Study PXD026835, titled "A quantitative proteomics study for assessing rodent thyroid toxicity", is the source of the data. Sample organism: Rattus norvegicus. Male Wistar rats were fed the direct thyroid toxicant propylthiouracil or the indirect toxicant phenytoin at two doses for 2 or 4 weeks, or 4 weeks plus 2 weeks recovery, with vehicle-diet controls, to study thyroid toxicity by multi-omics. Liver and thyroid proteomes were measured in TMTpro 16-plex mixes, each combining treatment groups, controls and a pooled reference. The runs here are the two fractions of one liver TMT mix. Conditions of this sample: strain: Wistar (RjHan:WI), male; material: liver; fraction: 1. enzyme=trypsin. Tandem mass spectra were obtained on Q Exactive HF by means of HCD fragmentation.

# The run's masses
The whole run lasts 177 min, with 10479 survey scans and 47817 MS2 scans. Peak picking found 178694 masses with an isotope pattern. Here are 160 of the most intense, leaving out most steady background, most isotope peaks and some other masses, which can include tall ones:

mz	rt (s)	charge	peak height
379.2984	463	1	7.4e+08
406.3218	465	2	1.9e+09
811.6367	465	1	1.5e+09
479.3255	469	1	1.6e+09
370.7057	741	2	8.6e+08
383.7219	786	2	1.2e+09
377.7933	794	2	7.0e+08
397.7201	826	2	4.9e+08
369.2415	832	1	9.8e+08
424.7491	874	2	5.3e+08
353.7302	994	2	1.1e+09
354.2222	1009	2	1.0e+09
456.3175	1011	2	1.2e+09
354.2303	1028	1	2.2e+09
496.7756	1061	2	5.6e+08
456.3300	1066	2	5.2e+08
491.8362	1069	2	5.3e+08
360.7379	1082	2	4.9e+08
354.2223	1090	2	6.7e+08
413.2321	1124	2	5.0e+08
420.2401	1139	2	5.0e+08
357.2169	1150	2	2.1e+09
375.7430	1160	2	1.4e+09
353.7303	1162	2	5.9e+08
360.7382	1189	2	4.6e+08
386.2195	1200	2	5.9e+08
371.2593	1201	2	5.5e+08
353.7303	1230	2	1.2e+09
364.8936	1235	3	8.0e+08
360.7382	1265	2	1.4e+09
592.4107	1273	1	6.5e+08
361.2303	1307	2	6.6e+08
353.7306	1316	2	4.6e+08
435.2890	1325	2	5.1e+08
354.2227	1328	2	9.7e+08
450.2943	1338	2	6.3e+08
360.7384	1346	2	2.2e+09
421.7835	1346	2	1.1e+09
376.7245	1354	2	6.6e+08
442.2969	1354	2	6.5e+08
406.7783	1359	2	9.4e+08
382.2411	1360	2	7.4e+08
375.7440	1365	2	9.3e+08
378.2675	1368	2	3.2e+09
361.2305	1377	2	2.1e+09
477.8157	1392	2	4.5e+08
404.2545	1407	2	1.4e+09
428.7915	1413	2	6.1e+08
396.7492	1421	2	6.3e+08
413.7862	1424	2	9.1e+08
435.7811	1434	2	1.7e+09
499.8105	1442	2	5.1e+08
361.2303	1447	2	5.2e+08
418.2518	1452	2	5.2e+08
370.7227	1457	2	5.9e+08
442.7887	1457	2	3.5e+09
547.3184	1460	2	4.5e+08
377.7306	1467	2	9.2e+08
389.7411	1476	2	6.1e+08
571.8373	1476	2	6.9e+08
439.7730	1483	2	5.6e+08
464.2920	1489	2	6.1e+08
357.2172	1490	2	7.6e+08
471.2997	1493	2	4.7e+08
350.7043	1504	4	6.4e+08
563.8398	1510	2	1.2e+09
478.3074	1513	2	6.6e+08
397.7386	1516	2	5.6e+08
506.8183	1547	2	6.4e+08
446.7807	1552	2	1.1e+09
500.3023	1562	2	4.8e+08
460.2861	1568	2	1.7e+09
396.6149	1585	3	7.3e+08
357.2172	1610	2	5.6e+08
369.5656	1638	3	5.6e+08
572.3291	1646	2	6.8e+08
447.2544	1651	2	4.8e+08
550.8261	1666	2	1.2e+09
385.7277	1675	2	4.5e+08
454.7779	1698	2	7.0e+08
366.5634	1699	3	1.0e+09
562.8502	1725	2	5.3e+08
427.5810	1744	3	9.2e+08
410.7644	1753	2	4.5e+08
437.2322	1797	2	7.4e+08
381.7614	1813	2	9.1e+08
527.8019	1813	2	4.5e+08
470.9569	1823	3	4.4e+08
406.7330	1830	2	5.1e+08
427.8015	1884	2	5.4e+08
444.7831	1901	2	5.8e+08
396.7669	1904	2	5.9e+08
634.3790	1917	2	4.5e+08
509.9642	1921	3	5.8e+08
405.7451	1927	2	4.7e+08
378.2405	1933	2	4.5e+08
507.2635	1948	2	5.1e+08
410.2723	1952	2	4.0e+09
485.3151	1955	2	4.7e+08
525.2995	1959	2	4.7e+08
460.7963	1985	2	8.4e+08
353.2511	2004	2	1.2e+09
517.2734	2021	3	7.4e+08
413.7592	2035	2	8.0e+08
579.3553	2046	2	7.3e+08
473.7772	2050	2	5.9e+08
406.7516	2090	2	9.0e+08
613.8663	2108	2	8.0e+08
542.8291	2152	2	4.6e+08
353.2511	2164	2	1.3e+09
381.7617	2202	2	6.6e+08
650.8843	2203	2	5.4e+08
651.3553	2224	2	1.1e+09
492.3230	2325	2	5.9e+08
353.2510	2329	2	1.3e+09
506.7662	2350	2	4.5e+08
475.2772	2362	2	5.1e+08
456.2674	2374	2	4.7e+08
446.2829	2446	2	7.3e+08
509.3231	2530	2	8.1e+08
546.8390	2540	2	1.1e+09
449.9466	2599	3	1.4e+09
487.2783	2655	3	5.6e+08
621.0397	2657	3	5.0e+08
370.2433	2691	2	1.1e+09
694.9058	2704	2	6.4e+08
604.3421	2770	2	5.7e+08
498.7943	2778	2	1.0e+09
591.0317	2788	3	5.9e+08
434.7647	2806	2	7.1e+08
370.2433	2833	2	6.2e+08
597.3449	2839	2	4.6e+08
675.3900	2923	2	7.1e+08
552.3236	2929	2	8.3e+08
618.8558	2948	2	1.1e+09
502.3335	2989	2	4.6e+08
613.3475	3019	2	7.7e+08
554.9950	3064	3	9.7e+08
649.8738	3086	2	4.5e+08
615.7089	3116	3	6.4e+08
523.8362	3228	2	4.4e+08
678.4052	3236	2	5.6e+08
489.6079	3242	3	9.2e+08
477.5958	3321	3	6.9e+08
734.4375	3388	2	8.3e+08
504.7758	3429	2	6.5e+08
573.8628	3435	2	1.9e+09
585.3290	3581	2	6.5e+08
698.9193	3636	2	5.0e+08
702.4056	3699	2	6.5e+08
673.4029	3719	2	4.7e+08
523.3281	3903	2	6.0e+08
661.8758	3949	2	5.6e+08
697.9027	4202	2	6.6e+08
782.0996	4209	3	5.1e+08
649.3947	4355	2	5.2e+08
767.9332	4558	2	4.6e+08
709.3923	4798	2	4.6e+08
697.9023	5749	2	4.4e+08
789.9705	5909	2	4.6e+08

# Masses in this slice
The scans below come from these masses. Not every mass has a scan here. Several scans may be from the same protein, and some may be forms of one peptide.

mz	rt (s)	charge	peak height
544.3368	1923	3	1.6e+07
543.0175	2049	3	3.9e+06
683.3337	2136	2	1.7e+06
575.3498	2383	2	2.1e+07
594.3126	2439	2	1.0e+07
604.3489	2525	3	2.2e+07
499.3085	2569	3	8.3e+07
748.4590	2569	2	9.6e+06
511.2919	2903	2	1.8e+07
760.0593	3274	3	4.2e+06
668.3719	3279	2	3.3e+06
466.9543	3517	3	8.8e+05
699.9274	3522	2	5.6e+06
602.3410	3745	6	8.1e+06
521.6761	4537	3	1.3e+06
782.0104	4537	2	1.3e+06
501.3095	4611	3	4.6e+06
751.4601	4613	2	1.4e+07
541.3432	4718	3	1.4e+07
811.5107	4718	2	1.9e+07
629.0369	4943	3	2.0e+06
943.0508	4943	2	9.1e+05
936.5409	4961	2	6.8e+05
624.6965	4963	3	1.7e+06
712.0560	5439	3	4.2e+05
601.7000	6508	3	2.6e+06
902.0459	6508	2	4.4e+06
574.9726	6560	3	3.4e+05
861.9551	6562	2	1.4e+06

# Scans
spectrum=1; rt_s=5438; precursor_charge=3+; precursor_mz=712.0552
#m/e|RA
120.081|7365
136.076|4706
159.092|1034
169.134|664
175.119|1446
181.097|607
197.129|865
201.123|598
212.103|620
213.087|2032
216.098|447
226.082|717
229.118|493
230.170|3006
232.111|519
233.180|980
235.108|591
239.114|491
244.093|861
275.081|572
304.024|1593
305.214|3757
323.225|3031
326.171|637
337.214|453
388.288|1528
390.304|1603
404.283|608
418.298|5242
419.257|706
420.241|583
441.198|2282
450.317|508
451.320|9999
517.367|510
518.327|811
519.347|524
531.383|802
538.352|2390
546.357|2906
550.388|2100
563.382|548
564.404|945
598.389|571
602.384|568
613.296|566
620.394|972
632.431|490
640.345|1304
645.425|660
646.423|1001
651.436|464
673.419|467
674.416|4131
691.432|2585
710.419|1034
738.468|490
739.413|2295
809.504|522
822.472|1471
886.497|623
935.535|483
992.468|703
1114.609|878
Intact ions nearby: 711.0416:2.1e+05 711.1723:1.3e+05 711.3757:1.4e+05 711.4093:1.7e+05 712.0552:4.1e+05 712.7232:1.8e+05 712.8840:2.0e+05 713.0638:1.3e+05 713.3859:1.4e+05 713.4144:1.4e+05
Annotation: 451.320 y1 +K[TMTpro], 550.388 y2 +V, 710.419 y3 +C[Carbamidomethyl], 418.298 b1 +[TMTpro]-I, 546.357 b2 +Q, 674.416 b3 +Q, 886.497 b5 +PD, 1114.609 b7 +LD, 390.304 a1, 646.423 a3, 201.123 internal DL-CO, 213.087 internal PD, 229.118 internal DL, 326.171 internal PDL, 441.198 internal PDLD, 120.081 Imm-F, 136.076 Imm-Y, 305.214 cleaved tag
Candidates:
#1 [TMTpro]-IQQPDLDFYC[Carbamidomethyl]VK[TMTpro] - 0.98
Apparently also in the isolation window: [TMTpro]-LTTAMC[Carbamidomethyl]NEVASLSK[TMTpro] [z=3] - 519.347 b2, 538.352 y2, 620.394 b3, 651.436 y3, 691.432 b4, 738.468 y4, 809.504 y5, 822.472 b5

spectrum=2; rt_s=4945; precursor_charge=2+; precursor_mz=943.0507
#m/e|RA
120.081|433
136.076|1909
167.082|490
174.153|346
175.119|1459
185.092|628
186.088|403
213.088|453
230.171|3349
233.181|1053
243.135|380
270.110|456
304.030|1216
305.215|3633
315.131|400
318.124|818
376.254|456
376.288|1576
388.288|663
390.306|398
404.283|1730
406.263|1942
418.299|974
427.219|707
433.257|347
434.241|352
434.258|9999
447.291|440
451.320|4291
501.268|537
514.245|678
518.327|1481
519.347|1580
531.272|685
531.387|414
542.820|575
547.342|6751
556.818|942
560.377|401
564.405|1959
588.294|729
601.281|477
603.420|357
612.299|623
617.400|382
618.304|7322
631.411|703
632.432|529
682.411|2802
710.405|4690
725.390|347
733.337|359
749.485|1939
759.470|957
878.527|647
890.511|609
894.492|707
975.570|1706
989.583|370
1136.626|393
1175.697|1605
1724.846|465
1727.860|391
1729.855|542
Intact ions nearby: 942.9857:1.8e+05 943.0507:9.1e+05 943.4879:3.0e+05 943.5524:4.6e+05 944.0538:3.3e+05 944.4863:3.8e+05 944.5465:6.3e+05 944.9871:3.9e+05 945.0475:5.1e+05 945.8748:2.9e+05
Annotation: 451.320 y1 +K[TMTpro], 564.405 y2 +L, 749.485 y4 +GQ, 878.527 y5 +E, 1175.697 y8 +PSL, 434.258 b1 +[TMTpro]-E, 547.342 b2 +L, 710.405 b3 +Y, 894.492 b5 +PS, 1136.626 b7 +LE, 406.263 a1, 519.347 a2, 682.411 a3, 167.082 internal PS-H2O, 185.092 internal PS, 186.088 internal GQ, 243.135 internal LE, 315.131 internal EGQ, 427.219 internal PSLE, 612.299 internal PSLEGQ, 136.076 Imm-Y, 305.215 cleaved tag
Candidates:
#1 [TMTpro]-ELYPSLEGQLK[TMTpro] - 0.99

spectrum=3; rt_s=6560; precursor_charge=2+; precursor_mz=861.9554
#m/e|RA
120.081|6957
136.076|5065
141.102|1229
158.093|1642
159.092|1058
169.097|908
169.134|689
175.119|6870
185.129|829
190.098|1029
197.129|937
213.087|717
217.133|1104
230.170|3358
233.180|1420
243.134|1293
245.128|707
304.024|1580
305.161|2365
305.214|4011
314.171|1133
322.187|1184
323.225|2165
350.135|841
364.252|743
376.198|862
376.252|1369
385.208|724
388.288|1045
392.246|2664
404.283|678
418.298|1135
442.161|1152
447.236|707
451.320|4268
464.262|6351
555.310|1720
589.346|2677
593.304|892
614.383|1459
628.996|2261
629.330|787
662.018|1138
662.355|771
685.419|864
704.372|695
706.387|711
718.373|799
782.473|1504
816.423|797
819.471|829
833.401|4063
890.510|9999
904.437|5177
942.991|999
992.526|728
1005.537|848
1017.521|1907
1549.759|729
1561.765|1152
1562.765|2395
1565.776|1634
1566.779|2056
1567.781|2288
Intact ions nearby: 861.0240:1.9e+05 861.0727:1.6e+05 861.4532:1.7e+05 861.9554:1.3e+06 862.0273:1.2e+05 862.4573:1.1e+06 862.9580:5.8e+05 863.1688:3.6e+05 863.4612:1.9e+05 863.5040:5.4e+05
Annotation: 175.119 y1 +R, 322.187 y2 +F, 464.262 y4 +AA, 593.304 y5 +E, 706.387 y6 +L, 819.471 y7 +I, 890.510 y8 +A, 1005.537 y9 +D, 392.246 b1 +[TMTpro]-S, 555.310 b2 +Y, 718.373 b3 +Y, 833.401 b4 +D, 904.437 b5 +A, 1017.521 b6 +I, 158.093 y1-NH3, 305.161 y2-NH3, 376.198 y3-NH3, 447.236 y4-NH3, 364.252 a1, 185.129 internal AI, 243.134 internal LE, 314.171 internal LEA, 350.135 internal YDA, 385.208 internal LEAA, 442.161 internal YYD, 120.081 Imm-F, 136.076 Imm-Y, 305.214 cleaved tag
Candidates:
#1 [TMTpro]-SYYDAILEAAFR - 0.99

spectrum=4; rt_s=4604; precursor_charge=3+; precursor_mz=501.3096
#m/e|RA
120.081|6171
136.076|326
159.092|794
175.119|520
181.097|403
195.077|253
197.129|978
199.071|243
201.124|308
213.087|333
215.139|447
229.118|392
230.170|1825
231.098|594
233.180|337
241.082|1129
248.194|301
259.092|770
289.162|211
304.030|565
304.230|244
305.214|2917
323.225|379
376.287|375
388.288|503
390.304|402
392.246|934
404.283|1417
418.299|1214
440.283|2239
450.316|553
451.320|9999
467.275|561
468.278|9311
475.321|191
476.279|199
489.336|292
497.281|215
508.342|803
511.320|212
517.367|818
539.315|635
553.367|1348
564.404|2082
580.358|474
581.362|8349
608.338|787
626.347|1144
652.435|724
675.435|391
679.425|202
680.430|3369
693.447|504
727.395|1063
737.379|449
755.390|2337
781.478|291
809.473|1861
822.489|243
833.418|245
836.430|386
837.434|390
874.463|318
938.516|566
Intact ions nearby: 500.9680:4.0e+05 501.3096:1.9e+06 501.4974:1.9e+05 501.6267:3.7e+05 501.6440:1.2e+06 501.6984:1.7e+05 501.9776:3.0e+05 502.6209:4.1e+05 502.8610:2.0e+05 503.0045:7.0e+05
Annotation: 451.320 y1 +K[TMTpro], 564.404 y2 +I, 693.447 y3 +E, 822.489 y4 +E, 468.278 b1 +[TMTpro]-Y, 581.362 b2 +L, 680.430 b3 +V, 809.473 b4 +E, 938.516 b5 +E, 675.435 y3-H2O, 440.283 a1, 553.367 a2, 652.435 a3, 781.478 a4, 201.124 internal VE-CO, 229.118 internal VE, 231.098 internal EE-CO, 241.082 internal EE-H2O, 259.092 internal EE, 136.076 Imm-Y, 305.214 cleaved tag
Candidates:
#1 [TMTpro]-YLVEEIK[TMTpro] - 0.99

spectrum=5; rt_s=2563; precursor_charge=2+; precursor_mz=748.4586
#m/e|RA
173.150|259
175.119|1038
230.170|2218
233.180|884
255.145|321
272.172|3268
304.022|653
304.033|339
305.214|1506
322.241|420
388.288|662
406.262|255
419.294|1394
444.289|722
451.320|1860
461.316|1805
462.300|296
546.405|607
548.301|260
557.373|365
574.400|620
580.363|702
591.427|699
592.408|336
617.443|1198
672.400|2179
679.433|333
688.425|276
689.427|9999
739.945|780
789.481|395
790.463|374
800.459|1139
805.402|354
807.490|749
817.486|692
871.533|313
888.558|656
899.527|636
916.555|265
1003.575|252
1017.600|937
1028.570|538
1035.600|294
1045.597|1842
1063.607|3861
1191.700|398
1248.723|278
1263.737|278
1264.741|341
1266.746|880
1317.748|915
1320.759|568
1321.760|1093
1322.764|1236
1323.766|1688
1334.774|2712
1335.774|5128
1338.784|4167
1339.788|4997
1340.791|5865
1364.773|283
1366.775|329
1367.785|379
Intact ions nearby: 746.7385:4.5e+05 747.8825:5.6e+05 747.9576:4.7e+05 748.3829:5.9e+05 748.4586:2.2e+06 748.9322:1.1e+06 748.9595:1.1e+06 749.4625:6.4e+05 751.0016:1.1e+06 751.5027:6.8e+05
Annotation: 451.320 y1 +K[TMTpro], 580.363 y2 +E, 679.433 y3 +V, 807.490 y4 +Q, 1035.600 y6 +LD, 461.316 b1 +[TMTpro]-R, 574.400 b2 +L, 689.427 b3 +D, 817.486 b4 +Q, 916.555 b5 +V, 1045.597 b6 +E, 789.481 y4-H2O, 790.463 y4-NH3, 557.373 b2-NH3, 672.400 b3-NH3, 800.459 b4-NH3, 899.527 b5-NH3, 1028.570 b6-NH3, 546.405 a2, 888.558 a5, 1017.600 a6, 739.945 precursor-NH3^2, 305.214 cleaved tag
Candidates:
#1 [TMTpro]-RLDQVEK[TMTpro] - 0.99

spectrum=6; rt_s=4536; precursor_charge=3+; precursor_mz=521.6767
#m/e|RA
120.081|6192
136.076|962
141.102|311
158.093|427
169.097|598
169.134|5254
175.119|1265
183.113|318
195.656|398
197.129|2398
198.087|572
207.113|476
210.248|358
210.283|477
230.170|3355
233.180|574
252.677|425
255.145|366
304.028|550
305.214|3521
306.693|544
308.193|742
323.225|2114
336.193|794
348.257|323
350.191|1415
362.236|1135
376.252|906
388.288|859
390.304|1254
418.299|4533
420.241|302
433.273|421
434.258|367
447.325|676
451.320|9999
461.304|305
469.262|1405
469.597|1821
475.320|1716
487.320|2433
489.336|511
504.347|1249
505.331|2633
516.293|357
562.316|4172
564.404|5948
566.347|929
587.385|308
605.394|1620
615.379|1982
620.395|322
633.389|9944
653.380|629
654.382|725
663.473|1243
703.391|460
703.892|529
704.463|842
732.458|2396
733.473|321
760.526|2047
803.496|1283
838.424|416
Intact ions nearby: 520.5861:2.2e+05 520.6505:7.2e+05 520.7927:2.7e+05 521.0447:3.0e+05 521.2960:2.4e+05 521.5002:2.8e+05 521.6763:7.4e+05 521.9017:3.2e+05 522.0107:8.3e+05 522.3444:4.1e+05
Annotation: 451.320 y1 +K[TMTpro], 564.404 y2 +L, 663.473 y3 +V, 760.526 y4 +P, 418.299 b1 +[TMTpro]-L, 505.331 b2 +S, 633.389 b3 +Q, 732.458 b4 +V, 803.496 b5 +A, 487.320 b2-H2O, 615.379 b3-H2O, 390.304 a1, 605.394 a3, 704.463 a4, 141.102 internal AP-CO, 169.097 internal AP, 169.134 internal PV-CO, 197.129 internal PV, 305.214 cleaved tag
Candidates:
#1 [TMTpro]-LSQVAPVLK[TMTpro] - 0.99

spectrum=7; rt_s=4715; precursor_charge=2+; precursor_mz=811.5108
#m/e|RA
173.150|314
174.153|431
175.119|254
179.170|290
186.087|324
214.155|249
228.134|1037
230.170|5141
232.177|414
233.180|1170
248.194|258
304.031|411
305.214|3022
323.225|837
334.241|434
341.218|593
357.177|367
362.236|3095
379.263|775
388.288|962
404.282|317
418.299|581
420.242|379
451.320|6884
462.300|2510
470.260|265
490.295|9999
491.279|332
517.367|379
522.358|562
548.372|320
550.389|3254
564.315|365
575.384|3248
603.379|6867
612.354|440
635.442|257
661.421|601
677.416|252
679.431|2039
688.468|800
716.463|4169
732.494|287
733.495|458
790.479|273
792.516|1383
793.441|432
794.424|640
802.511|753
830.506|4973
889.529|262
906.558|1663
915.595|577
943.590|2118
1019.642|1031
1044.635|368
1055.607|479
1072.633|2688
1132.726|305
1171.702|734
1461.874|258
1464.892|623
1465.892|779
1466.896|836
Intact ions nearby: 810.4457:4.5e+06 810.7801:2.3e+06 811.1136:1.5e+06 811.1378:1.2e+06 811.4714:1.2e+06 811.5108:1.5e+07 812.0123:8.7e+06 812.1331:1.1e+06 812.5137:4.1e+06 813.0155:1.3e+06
Annotation: 451.320 y1 +K[TMTpro], 550.389 y2 +V, 679.431 y3 +E, 792.516 y4 +L, 906.558 y5 +N, 1019.642 y6 +L, 1132.726 y7 +I, 362.236 b1 +[TMTpro]-G, 490.295 b2 +Q, 603.379 b3 +I, 716.463 b4 +L, 830.506 b5 +N, 943.590 b6 +L, 1072.633 b7 +E, 1171.702 b8 +V, 661.421 y3-H2O, 889.529 y5-NH3, 1055.607 b7-NH3, 334.241 a1, 462.300 a2, 575.384 a3, 688.468 a4, 915.595 a6, 1044.635 a7, 802.511 precursor-H2O^2, 228.134 internal LN, 341.218 internal ILN, 357.177 internal NLE, 470.260 internal LNLE, 305.214 cleaved tag
Candidates:
#1 [TMTpro]-GQILNLEVK[TMTpro] - 0.99

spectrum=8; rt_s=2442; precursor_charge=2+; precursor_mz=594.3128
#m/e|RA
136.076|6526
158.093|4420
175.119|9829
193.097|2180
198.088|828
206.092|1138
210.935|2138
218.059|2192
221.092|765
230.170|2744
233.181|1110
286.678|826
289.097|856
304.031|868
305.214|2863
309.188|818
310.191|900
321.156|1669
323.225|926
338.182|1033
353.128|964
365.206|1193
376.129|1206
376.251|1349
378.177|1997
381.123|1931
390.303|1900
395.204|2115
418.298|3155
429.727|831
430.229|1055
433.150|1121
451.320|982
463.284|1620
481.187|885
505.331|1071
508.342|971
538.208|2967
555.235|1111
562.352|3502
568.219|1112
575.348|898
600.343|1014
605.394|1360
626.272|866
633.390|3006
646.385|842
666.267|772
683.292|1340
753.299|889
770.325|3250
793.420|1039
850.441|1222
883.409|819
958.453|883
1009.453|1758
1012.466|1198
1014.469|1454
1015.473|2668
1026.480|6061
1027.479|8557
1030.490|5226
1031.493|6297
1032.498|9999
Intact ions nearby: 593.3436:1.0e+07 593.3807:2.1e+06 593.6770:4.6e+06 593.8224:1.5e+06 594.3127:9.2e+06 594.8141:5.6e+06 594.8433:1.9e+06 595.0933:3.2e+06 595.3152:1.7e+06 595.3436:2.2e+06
Annotation: 175.119 y1 +R, 338.182 y2 +Y, 395.204 y3 +G, 555.235 y4 +C[Carbamidomethyl], 626.272 y5 +A, 683.292 y6 +G, 770.325 y7 +S, 418.298 b1 +[TMTpro]-L, 505.331 b2 +S, 562.352 b3 +G, 633.390 b4 +A, 793.420 b5 +C[Carbamidomethyl], 850.441 b6 +G, 158.093 y1-NH3, 321.156 y2-NH3, 378.177 y3-NH3, 538.208 y4-NH3, 666.267 y6-NH3, 753.299 y7-NH3, 390.303 a1, 605.394 a4, 289.097 internal GAC[Carbamidomethyl], 376.129 internal SGAC[Carbamidomethyl], 381.123 internal C[Carbamidomethyl]GY, 136.076 Imm-Y, 305.214 cleaved tag
Candidates:
#1 [TMTpro]-LSGAC[Carbamidomethyl]GYR - 0.99

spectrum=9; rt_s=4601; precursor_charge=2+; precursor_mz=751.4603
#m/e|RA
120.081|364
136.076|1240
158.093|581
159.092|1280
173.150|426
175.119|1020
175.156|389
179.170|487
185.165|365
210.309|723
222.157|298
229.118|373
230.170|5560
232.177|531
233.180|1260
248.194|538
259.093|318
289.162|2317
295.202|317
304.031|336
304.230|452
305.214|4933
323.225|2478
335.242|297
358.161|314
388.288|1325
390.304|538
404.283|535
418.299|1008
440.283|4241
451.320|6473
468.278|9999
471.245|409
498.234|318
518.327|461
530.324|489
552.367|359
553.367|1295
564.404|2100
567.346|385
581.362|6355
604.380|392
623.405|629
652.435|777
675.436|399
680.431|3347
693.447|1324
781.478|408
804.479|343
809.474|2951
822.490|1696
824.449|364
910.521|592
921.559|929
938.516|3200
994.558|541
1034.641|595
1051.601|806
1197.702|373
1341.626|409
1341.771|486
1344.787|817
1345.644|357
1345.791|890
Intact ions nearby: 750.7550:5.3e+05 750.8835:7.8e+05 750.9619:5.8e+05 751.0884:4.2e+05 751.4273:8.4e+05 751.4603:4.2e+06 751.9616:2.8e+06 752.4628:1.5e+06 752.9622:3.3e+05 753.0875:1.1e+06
Same neutral mass as scan 4, in a different charge state and at about the same time. The peaks in common include that scan's b2, b3, b4, b5, y1, y2, y3 and y4.
Annotation: 451.320 y1 +K[TMTpro], 564.404 y2 +I, 693.447 y3 +E, 822.490 y4 +E, 921.559 y5 +V, 1034.641 y6 +L, 468.278 b1 +[TMTpro]-Y, 581.362 b2 +L, 680.431 b3 +V, 809.474 b4 +E, 938.516 b5 +E, 1051.601 b6 +I, 675.436 y3-H2O, 804.479 y4-H2O, 440.283 a1, 553.367 a2, 652.435 a3, 781.478 a4, 910.521 a5, 229.118 internal VE, 259.093 internal EE, 358.161 internal VEE, 471.245 internal LVEE, 136.076 Imm-Y, 305.214 cleaved tag
Candidates:
#1 [TMTpro]-YLVEEIK[TMTpro] - 0.99

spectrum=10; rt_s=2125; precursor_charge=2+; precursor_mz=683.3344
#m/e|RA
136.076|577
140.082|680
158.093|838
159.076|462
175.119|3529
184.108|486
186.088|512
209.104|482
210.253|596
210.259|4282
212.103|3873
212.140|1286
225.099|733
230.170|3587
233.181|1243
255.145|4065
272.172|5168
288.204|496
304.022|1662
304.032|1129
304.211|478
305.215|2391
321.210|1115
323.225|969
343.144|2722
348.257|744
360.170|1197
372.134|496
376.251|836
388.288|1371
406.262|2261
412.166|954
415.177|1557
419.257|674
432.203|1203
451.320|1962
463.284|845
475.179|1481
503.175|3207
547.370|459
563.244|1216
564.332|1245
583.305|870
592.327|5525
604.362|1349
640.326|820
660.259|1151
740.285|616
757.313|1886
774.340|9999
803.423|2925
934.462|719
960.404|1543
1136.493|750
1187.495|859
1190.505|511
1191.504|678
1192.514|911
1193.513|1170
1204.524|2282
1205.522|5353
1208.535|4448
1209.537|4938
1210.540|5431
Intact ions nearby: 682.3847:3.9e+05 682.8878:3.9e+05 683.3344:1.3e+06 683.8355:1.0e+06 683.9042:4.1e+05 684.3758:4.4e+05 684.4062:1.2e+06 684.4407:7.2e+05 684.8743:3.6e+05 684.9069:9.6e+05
Annotation: 175.119 y1 +R, 272.172 y2 +P, 432.203 y3 +C[Carbamidomethyl], 563.244 y4 +M, 774.340 y6 +PN, 960.404 y8 +GE, 406.262 b1 +[TMTpro]-T, 463.284 b2 +G, 592.327 b3 +E, 803.423 b5 +PN, 934.462 b6 +M, 158.093 y1-NH3, 255.145 y2-NH3, 415.177 y3-NH3, 660.259 y5-NH3, 757.313 y6-NH3, 564.332 a3, 343.144 internal PNM, 503.175 internal PNMC[Carbamidomethyl], 305.215 cleaved tag
Candidates:
#1 [TMTpro]-TGEPNMC[Carbamidomethyl]PR - 0.99

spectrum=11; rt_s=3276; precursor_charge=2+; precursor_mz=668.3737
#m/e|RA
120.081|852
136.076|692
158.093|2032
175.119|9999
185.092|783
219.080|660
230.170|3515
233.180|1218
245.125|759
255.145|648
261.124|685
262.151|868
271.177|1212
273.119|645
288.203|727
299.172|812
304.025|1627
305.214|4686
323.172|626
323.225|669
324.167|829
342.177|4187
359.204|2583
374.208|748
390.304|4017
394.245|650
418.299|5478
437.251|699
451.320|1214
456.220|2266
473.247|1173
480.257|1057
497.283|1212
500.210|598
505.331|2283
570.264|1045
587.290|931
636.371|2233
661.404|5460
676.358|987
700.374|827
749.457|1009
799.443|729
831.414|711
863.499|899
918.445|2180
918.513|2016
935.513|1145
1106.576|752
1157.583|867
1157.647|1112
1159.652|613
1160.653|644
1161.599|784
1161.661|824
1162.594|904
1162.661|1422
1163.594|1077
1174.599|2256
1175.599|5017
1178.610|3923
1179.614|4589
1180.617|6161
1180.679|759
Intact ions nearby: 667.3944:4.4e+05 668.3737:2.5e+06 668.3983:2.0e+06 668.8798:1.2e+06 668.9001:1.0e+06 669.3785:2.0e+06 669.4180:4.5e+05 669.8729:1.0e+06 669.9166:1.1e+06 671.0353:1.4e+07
Annotation: 175.119 y1 +R, 262.151 y2 +S, 359.204 y3 +P, 473.247 y4 +N, 587.290 y5 +N, 700.374 y6 +I, 831.414 y7 +M, 918.445 y8 +S, 418.299 b1 +[TMTpro]-I, 505.331 b2 +S, 636.371 b3 +M, 749.457 b4 +I, 863.499 b5 +N, 158.093 y1-NH3, 245.125 y2-NH3, 342.177 y3-NH3, 456.220 y4-NH3, 570.264 y5-NH3, 390.304 a1, 305.214 cleaved tag
Candidates:
#1 [TMTpro]-ISMINNPSR - 0.99

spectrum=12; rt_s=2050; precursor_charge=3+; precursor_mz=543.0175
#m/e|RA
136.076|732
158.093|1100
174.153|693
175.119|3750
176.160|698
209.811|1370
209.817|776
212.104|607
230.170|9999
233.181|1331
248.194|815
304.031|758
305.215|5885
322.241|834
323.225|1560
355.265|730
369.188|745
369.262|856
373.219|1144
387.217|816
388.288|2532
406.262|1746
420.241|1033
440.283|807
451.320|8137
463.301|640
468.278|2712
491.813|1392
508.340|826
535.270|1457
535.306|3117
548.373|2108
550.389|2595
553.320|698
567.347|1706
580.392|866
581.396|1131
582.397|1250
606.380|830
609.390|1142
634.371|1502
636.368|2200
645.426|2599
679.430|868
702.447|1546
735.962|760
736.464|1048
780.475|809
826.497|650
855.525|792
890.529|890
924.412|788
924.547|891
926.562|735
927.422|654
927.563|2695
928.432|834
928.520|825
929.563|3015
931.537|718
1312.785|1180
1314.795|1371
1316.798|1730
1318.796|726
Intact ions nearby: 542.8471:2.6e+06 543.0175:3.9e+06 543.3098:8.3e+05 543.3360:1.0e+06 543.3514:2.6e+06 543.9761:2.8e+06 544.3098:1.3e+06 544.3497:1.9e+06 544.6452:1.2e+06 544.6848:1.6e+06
Annotation: 451.320 y1 +K[TMTpro], 548.373 y2 +P, 645.426 y3 +P, 702.447 y4 +G, 890.529 y6 +TS, 369.262 b1^2 +[TMTpro]-K[TMTpro], 463.301 b3^2 +TS, 491.813 b4^2 +G, 305.215 cleaved tag
Candidates:
#1 [TMTpro]-K[TMTpro]TSGPPK[TMTpro] - 0.99

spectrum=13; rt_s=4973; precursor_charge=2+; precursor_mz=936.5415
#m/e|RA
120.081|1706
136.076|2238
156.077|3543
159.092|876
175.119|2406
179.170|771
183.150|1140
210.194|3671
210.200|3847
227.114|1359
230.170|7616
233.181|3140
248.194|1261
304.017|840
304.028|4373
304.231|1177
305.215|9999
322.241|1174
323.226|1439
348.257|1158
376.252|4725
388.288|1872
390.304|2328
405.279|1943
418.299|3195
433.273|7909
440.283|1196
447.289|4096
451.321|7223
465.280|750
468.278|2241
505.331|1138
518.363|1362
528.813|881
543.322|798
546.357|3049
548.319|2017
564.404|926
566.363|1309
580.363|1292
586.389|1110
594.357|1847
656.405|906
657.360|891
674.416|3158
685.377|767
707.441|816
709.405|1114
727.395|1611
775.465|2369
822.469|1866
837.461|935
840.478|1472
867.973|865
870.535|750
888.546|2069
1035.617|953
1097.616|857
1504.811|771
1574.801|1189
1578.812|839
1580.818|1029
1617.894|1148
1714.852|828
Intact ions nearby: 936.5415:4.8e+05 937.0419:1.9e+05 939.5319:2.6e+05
Annotation: 451.321 y1 +K[TMTpro], 580.363 y2 +E, 709.405 y3 +E, 837.461 y4 +Q, 1097.616 y6 +LF, 433.273 b1 +[TMTpro]-Q, 546.357 b2 +L, 674.416 b3 +Q, 775.465 b4 +T, 888.546 b5 +L, 1035.617 b6 +F, 656.405 b3-H2O, 870.535 b5-H2O, 405.279 a1, 518.363 a2, 120.081 Imm-F, 305.215 cleaved tag
Candidates:
#1 [TMTpro]-QLQTLFQEEK[TMTpro] - 0.99

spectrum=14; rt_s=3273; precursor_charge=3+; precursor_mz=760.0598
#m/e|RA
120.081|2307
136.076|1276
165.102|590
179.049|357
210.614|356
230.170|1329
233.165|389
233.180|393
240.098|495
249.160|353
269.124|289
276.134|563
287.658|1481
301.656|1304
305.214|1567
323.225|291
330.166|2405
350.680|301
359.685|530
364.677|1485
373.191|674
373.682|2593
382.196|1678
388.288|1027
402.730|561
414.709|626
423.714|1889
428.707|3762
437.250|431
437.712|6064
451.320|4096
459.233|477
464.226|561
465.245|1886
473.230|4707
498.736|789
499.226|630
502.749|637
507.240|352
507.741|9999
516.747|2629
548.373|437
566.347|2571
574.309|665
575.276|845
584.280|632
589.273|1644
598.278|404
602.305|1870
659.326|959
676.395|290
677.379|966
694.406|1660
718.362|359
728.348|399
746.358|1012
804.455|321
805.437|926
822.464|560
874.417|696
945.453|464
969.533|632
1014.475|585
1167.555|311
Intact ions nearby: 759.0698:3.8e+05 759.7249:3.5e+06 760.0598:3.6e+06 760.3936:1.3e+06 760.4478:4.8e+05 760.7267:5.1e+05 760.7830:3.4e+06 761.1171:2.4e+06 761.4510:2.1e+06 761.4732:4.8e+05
Annotation: 451.320 y1 +K[TMTpro], 566.347 y2 +D, 694.406 y3 +Q, 822.464 y4 +Q, 969.533 y5 +F, 465.245 b1 +[TMTpro]-C[Carbamidomethyl], 602.305 b2 +H, 301.656 b2^2, 659.326 b3 +G, 330.166 b3^2, 746.358 b4 +S, 373.682 b4^2, 874.417 b5 +Q, 437.712 b5^2, 945.453 b6 +A, 473.230 b6^2, 516.747 b7^2 +S, 598.278 b8^2 +Y, 728.348 b10^2 +LF, 676.395 y3-H2O, 677.379 y3-NH3, 804.455 y4-H2O, 805.437 y4-NH3, 402.730 y4-H2O^2, 364.677 b4-H2O^2, 428.707 b5-H2O^2, 464.226 b6-H2O^2, 1014.475 b7-H2O, 507.741 b7-H2O^2, 589.273 b8-H2O^2, 437.250 a1, 574.309 a2, 718.362 a4, 276.134 internal FQ, 120.081 Imm-F, 136.076 Imm-Y, 305.214 cleaved tag
Candidates:
#1 [TMTpro]-C[Carbamidomethyl]HGSQASYLFQQDK[TMTpro] at M+1 - 0.99

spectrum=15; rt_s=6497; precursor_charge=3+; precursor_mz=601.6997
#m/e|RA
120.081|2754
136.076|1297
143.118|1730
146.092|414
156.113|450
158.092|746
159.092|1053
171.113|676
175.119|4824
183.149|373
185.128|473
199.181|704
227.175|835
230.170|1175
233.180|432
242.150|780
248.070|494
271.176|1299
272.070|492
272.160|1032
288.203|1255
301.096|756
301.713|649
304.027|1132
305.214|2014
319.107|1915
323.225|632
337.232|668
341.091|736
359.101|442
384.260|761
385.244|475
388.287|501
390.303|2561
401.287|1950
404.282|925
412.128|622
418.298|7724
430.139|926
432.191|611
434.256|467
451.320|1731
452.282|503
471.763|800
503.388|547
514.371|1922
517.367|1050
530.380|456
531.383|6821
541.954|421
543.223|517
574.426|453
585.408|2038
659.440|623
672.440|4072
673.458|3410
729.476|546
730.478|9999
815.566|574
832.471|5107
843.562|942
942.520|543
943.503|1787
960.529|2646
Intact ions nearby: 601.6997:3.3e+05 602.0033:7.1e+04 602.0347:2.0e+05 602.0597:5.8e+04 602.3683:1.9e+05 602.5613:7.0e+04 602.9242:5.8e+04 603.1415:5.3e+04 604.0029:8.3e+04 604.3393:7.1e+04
Annotation: 175.119 y1 +R, 288.203 y2 +L, 401.287 y3 +L, 514.371 y4 +L, 585.408 y5 +A, 672.440 y6 +S, 832.471 y7 +C[Carbamidomethyl], 960.529 y8 +Q, 418.298 b1 +[TMTpro]-L, 531.383 b2 +L, 673.458 b4 +AA, 730.478 b5 +G, 843.562 b6 +L, 158.092 y1-NH3, 271.176 y2-NH3, 384.260 y3-NH3, 942.520 y8-H2O, 943.503 y8-NH3, 471.763 y8-H2O^2, 390.303 a1, 503.388 a2, 574.426 a3, 815.566 a6, 143.118 internal GL-CO, 171.113 internal GL, 185.128 internal LA, 199.181 internal LL-CO, 227.175 internal LL, 242.150 internal LQ, 248.070 internal C[Carbamidomethyl]S, 272.160 internal SAL, 301.096 internal C[Carbamidomethyl]SA-H2O, 319.107 internal C[Carbamidomethyl]SA, 385.244 internal SALL, 432.191 internal C[Carbamidomethyl]SAL, 305.214 cleaved tag
Candidates:
#1 [TMTpro]-LLAAGLQC[Carbamidomethyl]SALLLR - 0.99

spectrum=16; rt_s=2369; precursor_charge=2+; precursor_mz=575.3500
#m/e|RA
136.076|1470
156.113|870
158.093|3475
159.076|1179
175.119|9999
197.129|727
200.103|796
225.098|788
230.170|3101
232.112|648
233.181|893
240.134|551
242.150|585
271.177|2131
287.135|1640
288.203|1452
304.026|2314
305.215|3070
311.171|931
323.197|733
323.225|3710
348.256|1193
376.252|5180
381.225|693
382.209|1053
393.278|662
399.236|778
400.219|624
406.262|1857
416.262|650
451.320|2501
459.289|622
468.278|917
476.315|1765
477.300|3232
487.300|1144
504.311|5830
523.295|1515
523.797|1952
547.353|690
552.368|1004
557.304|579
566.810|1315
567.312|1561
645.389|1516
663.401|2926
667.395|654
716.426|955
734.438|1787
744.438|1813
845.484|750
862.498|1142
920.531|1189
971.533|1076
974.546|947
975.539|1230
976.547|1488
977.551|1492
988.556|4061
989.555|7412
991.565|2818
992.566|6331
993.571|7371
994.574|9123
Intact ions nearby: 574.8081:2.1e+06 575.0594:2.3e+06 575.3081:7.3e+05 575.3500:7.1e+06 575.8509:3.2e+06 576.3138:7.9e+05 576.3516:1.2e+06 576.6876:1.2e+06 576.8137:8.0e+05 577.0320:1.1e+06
Annotation: 175.119 y1 +R, 288.203 y2 +L, 416.262 y3 +Q, 487.300 y4 +A, 744.438 y7 +AVS, 406.262 b1 +[TMTpro]-T, 477.300 b2 +A, 663.401 b4 +VS, 734.438 b5 +A, 862.498 b6 +Q, 158.093 y1-NH3, 271.177 y2-NH3, 399.236 y3-NH3, 557.304 y5-NH3, 459.289 b2-H2O, 645.389 b4-H2O, 716.426 b5-H2O, 287.135 internal SAQ, 400.219 internal SAQL, 305.215 cleaved tag
Candidates:
#1 [TMTpro]-TAVSAQLR - 0.99

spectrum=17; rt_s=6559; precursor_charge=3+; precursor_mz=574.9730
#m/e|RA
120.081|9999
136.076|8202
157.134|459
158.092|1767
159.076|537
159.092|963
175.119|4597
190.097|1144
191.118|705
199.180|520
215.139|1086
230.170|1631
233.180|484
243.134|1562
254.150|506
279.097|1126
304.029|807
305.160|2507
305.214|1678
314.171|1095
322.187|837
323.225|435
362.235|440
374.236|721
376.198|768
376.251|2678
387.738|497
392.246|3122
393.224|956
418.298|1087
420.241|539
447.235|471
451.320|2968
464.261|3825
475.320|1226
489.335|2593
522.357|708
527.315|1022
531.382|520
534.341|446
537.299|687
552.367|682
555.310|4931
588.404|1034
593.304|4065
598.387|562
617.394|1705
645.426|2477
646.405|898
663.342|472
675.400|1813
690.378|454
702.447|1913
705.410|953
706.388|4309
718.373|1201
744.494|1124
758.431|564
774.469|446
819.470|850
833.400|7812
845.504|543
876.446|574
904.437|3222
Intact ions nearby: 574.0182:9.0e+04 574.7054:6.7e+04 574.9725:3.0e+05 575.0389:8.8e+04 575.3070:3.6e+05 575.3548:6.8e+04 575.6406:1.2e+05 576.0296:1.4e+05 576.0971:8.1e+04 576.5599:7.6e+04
The same neutral mass as scan 3, in a different charge state and at about the same time. Shared peaks include that scan's b4, b5, y1, y2, y4, y5, y6 and y7.
Annotation: 175.119 y1 +R, 322.187 y2 +F, 393.224 y3 +A, 464.261 y4 +A, 593.304 y5 +E, 706.388 y6 +L, 819.470 y7 +I, 392.246 b1 +[TMTpro]-S, 555.310 b2 +Y, 718.373 b3 +Y, 833.400 b4 +D, 904.437 b5 +A, 158.092 y1-NH3, 305.160 y2-NH3, 376.198 y3-NH3, 447.235 y4-NH3, 537.299 b2-H2O, 527.315 a2, 690.378 a3, 876.446 a5, 215.139 internal LE-CO, 243.134 internal LE, 279.097 internal YD, 314.171 internal LEA, 120.081 Imm-F, 136.076 Imm-Y, 305.214 cleaved tag
Candidates:
#1 [TMTpro]-SYYDAILEAAFR - 0.99

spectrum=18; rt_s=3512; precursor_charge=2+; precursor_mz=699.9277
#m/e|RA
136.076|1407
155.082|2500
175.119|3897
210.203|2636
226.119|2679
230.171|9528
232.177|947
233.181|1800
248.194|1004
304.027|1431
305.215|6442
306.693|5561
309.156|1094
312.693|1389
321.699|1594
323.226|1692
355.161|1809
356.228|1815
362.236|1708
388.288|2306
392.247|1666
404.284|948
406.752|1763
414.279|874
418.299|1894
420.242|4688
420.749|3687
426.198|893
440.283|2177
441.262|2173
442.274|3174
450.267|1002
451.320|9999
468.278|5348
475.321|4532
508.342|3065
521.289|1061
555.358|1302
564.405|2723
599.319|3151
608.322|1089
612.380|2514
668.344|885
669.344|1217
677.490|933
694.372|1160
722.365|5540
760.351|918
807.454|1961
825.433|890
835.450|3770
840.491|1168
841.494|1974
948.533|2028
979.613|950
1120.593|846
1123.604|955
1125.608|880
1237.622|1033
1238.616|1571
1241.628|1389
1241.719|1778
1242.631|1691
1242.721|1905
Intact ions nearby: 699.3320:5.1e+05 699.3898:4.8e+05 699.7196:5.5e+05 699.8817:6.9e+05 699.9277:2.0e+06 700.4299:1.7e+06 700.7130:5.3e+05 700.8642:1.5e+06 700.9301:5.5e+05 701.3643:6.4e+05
Annotation: 451.320 y1 +K[TMTpro], 564.405 y2 +L, 677.490 y3 +L, 979.613 y6 +TSN, 420.242 b1 +[TMTpro]-D, 521.289 b2 +T, 608.322 b3 +S, 722.365 b4 +N, 835.450 b5 +L, 948.533 b6 +L, 392.247 a1, 694.372 a4, 807.454 a5, 305.215 cleaved tag
Candidates:
#1 [TMTpro]-DTSNLLK[TMTpro] - 0.99

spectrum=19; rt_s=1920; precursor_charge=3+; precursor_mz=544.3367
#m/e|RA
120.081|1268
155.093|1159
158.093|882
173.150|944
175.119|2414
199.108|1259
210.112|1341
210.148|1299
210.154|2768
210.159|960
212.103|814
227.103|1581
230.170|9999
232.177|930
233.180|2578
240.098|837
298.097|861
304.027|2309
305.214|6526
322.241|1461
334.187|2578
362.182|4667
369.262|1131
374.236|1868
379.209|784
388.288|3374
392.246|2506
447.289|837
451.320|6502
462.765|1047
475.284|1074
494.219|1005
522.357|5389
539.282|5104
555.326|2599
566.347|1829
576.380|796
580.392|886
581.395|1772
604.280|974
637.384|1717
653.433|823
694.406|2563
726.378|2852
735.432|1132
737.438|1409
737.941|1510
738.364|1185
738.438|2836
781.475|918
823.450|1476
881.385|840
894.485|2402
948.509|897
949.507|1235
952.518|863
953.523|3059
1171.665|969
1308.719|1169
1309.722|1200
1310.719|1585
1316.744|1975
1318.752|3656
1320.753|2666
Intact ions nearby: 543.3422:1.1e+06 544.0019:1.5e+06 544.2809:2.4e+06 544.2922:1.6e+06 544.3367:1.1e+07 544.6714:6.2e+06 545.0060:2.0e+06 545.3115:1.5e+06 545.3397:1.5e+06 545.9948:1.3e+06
Annotation: 451.320 y1 +K[TMTpro], 522.357 y2 +A, 637.384 y3 +D, 694.406 y4 +G, 823.450 y5 +E, 894.485 y6 +A, 369.262 b1^2 +[TMTpro]-K[TMTpro], 555.326 b5^2, 305.214 cleaved tag
Candidates:
#1 [TMTpro]-K[TMTpro]AEGDAK[TMTpro] - 0.99

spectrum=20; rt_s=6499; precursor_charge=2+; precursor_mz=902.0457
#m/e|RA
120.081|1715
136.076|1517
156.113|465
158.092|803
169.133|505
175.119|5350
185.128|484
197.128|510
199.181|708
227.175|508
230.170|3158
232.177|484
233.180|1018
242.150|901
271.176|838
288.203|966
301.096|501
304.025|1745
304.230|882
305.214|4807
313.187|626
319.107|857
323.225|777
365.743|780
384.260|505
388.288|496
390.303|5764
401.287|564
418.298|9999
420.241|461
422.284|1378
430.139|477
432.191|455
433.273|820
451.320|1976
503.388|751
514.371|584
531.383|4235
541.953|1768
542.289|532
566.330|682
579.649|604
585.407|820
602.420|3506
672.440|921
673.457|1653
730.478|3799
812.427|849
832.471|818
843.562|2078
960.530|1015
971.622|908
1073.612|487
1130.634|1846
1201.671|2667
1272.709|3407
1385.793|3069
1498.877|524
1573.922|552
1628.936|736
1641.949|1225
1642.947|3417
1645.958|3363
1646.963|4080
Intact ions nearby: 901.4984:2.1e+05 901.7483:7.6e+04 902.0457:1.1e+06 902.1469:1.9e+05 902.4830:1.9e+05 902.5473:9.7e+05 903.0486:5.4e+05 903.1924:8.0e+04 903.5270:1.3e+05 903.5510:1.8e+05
The same neutral mass as scan 15, in a different charge state and at about the same time. Shared peaks include scan 15's y1, y2, y3, y4, y5, y6, y7 and y8.
Annotation: 175.119 y1 +R, 288.203 y2 +L, 401.287 y3 +L, 514.371 y4 +L, 585.407 y5 +A, 672.440 y6 +S, 832.471 y7 +C[Carbamidomethyl], 960.530 y8 +Q, 1073.612 y9 +L, 1130.634 y10 +G, 1201.671 y11 +A, 1272.709 y12 +A, 1385.793 y13 +L, 418.298 b1 +[TMTpro]-L, 531.383 b2 +L, 602.420 b3 +A, 673.457 b4 +A, 730.478 b5 +G, 843.562 b6 +L, 971.622 b7 +Q, 158.092 y1-NH3, 271.176 y2-NH3, 384.260 y3-NH3, 390.303 a1, 503.388 a2, 185.128 internal LA, 199.181 internal LL-CO, 227.175 internal LL, 242.150 internal LQ, 301.096 internal C[Carbamidomethyl]SA-H2O, 313.187 internal LAAG, 319.107 internal C[Carbamidomethyl]SA, 432.191 internal C[Carbamidomethyl]SAL, 305.214 cleaved tag
Candidates:
#1 [TMTpro]-LLAAGLQC[Carbamidomethyl]SALLLR - 0.99

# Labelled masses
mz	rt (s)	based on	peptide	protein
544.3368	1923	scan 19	[TMTpro]-K[TMTpro]AEGDAK[TMTpro]	a variant or close relative of Hmgn2
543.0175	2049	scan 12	[TMTpro]-K[TMTpro]TSGPPK[TMTpro]	Crip2
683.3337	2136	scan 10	[TMTpro]-TGEPNMC[Carbamidomethyl]PR	Crip2
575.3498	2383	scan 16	[TMTpro]-TAVSAQLR	Uggt1
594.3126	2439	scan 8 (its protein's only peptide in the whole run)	[TMTpro]-LSGAC[Carbamidomethyl]GYR	Neutrophil antibiotic peptide NP-1 (Q62716) (or a close relative) (rests on one peptide)
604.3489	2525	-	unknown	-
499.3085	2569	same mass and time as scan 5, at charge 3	[TMTpro]-RLDQVEK[TMTpro]	Atp5po
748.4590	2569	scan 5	[TMTpro]-RLDQVEK[TMTpro]	Atp5po
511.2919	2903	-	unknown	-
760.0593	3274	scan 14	[TMTpro]-C[Carbamidomethyl]HGSQASYLFQQDK[TMTpro] at M+1	Csad
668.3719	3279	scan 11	[TMTpro]-ISMINNPSR	Uggt1
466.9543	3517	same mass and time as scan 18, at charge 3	[TMTpro]-DTSNLLK[TMTpro]	Csad
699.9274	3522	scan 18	[TMTpro]-DTSNLLK[TMTpro]	Csad
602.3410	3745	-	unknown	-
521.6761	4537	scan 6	[TMTpro]-LSQVAPVLK[TMTpro]	Csad
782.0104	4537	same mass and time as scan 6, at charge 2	[TMTpro]-LSQVAPVLK[TMTpro]	Csad
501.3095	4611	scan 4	[TMTpro]-YLVEEIK[TMTpro]	Csad
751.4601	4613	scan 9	[TMTpro]-YLVEEIK[TMTpro]	Csad
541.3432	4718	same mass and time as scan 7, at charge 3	[TMTpro]-GQILNLEVK[TMTpro]	Atp5po
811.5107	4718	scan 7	[TMTpro]-GQILNLEVK[TMTpro]	Atp5po
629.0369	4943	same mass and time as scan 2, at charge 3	[TMTpro]-ELYPSLEGQLK[TMTpro]	Uggt1
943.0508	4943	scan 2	[TMTpro]-ELYPSLEGQLK[TMTpro]	Uggt1
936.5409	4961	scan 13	[TMTpro]-QLQTLFQEEK[TMTpro]	Uggt1
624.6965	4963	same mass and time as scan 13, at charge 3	[TMTpro]-QLQTLFQEEK[TMTpro]	Uggt1
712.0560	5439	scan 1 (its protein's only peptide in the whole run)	[TMTpro]-IQQPDLDFYC[Carbamidomethyl]VK[TMTpro]	Mindy1 (rests on one peptide)
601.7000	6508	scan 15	[TMTpro]-LLAAGLQC[Carbamidomethyl]SALLLR	Csad
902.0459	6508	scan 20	[TMTpro]-LLAAGLQC[Carbamidomethyl]SALLLR	Csad
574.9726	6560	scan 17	[TMTpro]-SYYDAILEAAFR	Uggt1
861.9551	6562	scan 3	[TMTpro]-SYYDAILEAAFR	Uggt1

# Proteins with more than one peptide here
- Scans 2, 3, 11, 13, 16 and 17: 5 peptides of UDP-glucose:glycoprotein glucosyltransferase 1 (Uggt1, Q9JLA3). These scans cover residues 97-108, 292-302, 363-370, 793-801 and 1522-1531 of its 1551 residues.
- Scans 4, 6, 9, 14, 15, 18 and 20: 5 peptides of Cysteine sulfinic acid decarboxylase (Csad, Q64611). These scans cover residues 306-326, 328-341, 390-396 and 434-442 of its 493 residues.
- Scans 5 and 7: 2 peptides of ATP synthase peripheral stalk subunit OSCP, mitochondrial (Atp5po, Q06647). These scans cover residues 54-60 and 168-176 of its 213 residues.
- Scans 10 and 12: 2 peptides of Cysteine-rich protein 2 (Crip2, P36201). These scans cover residues 102-108 and 120-128 of its 208 residues.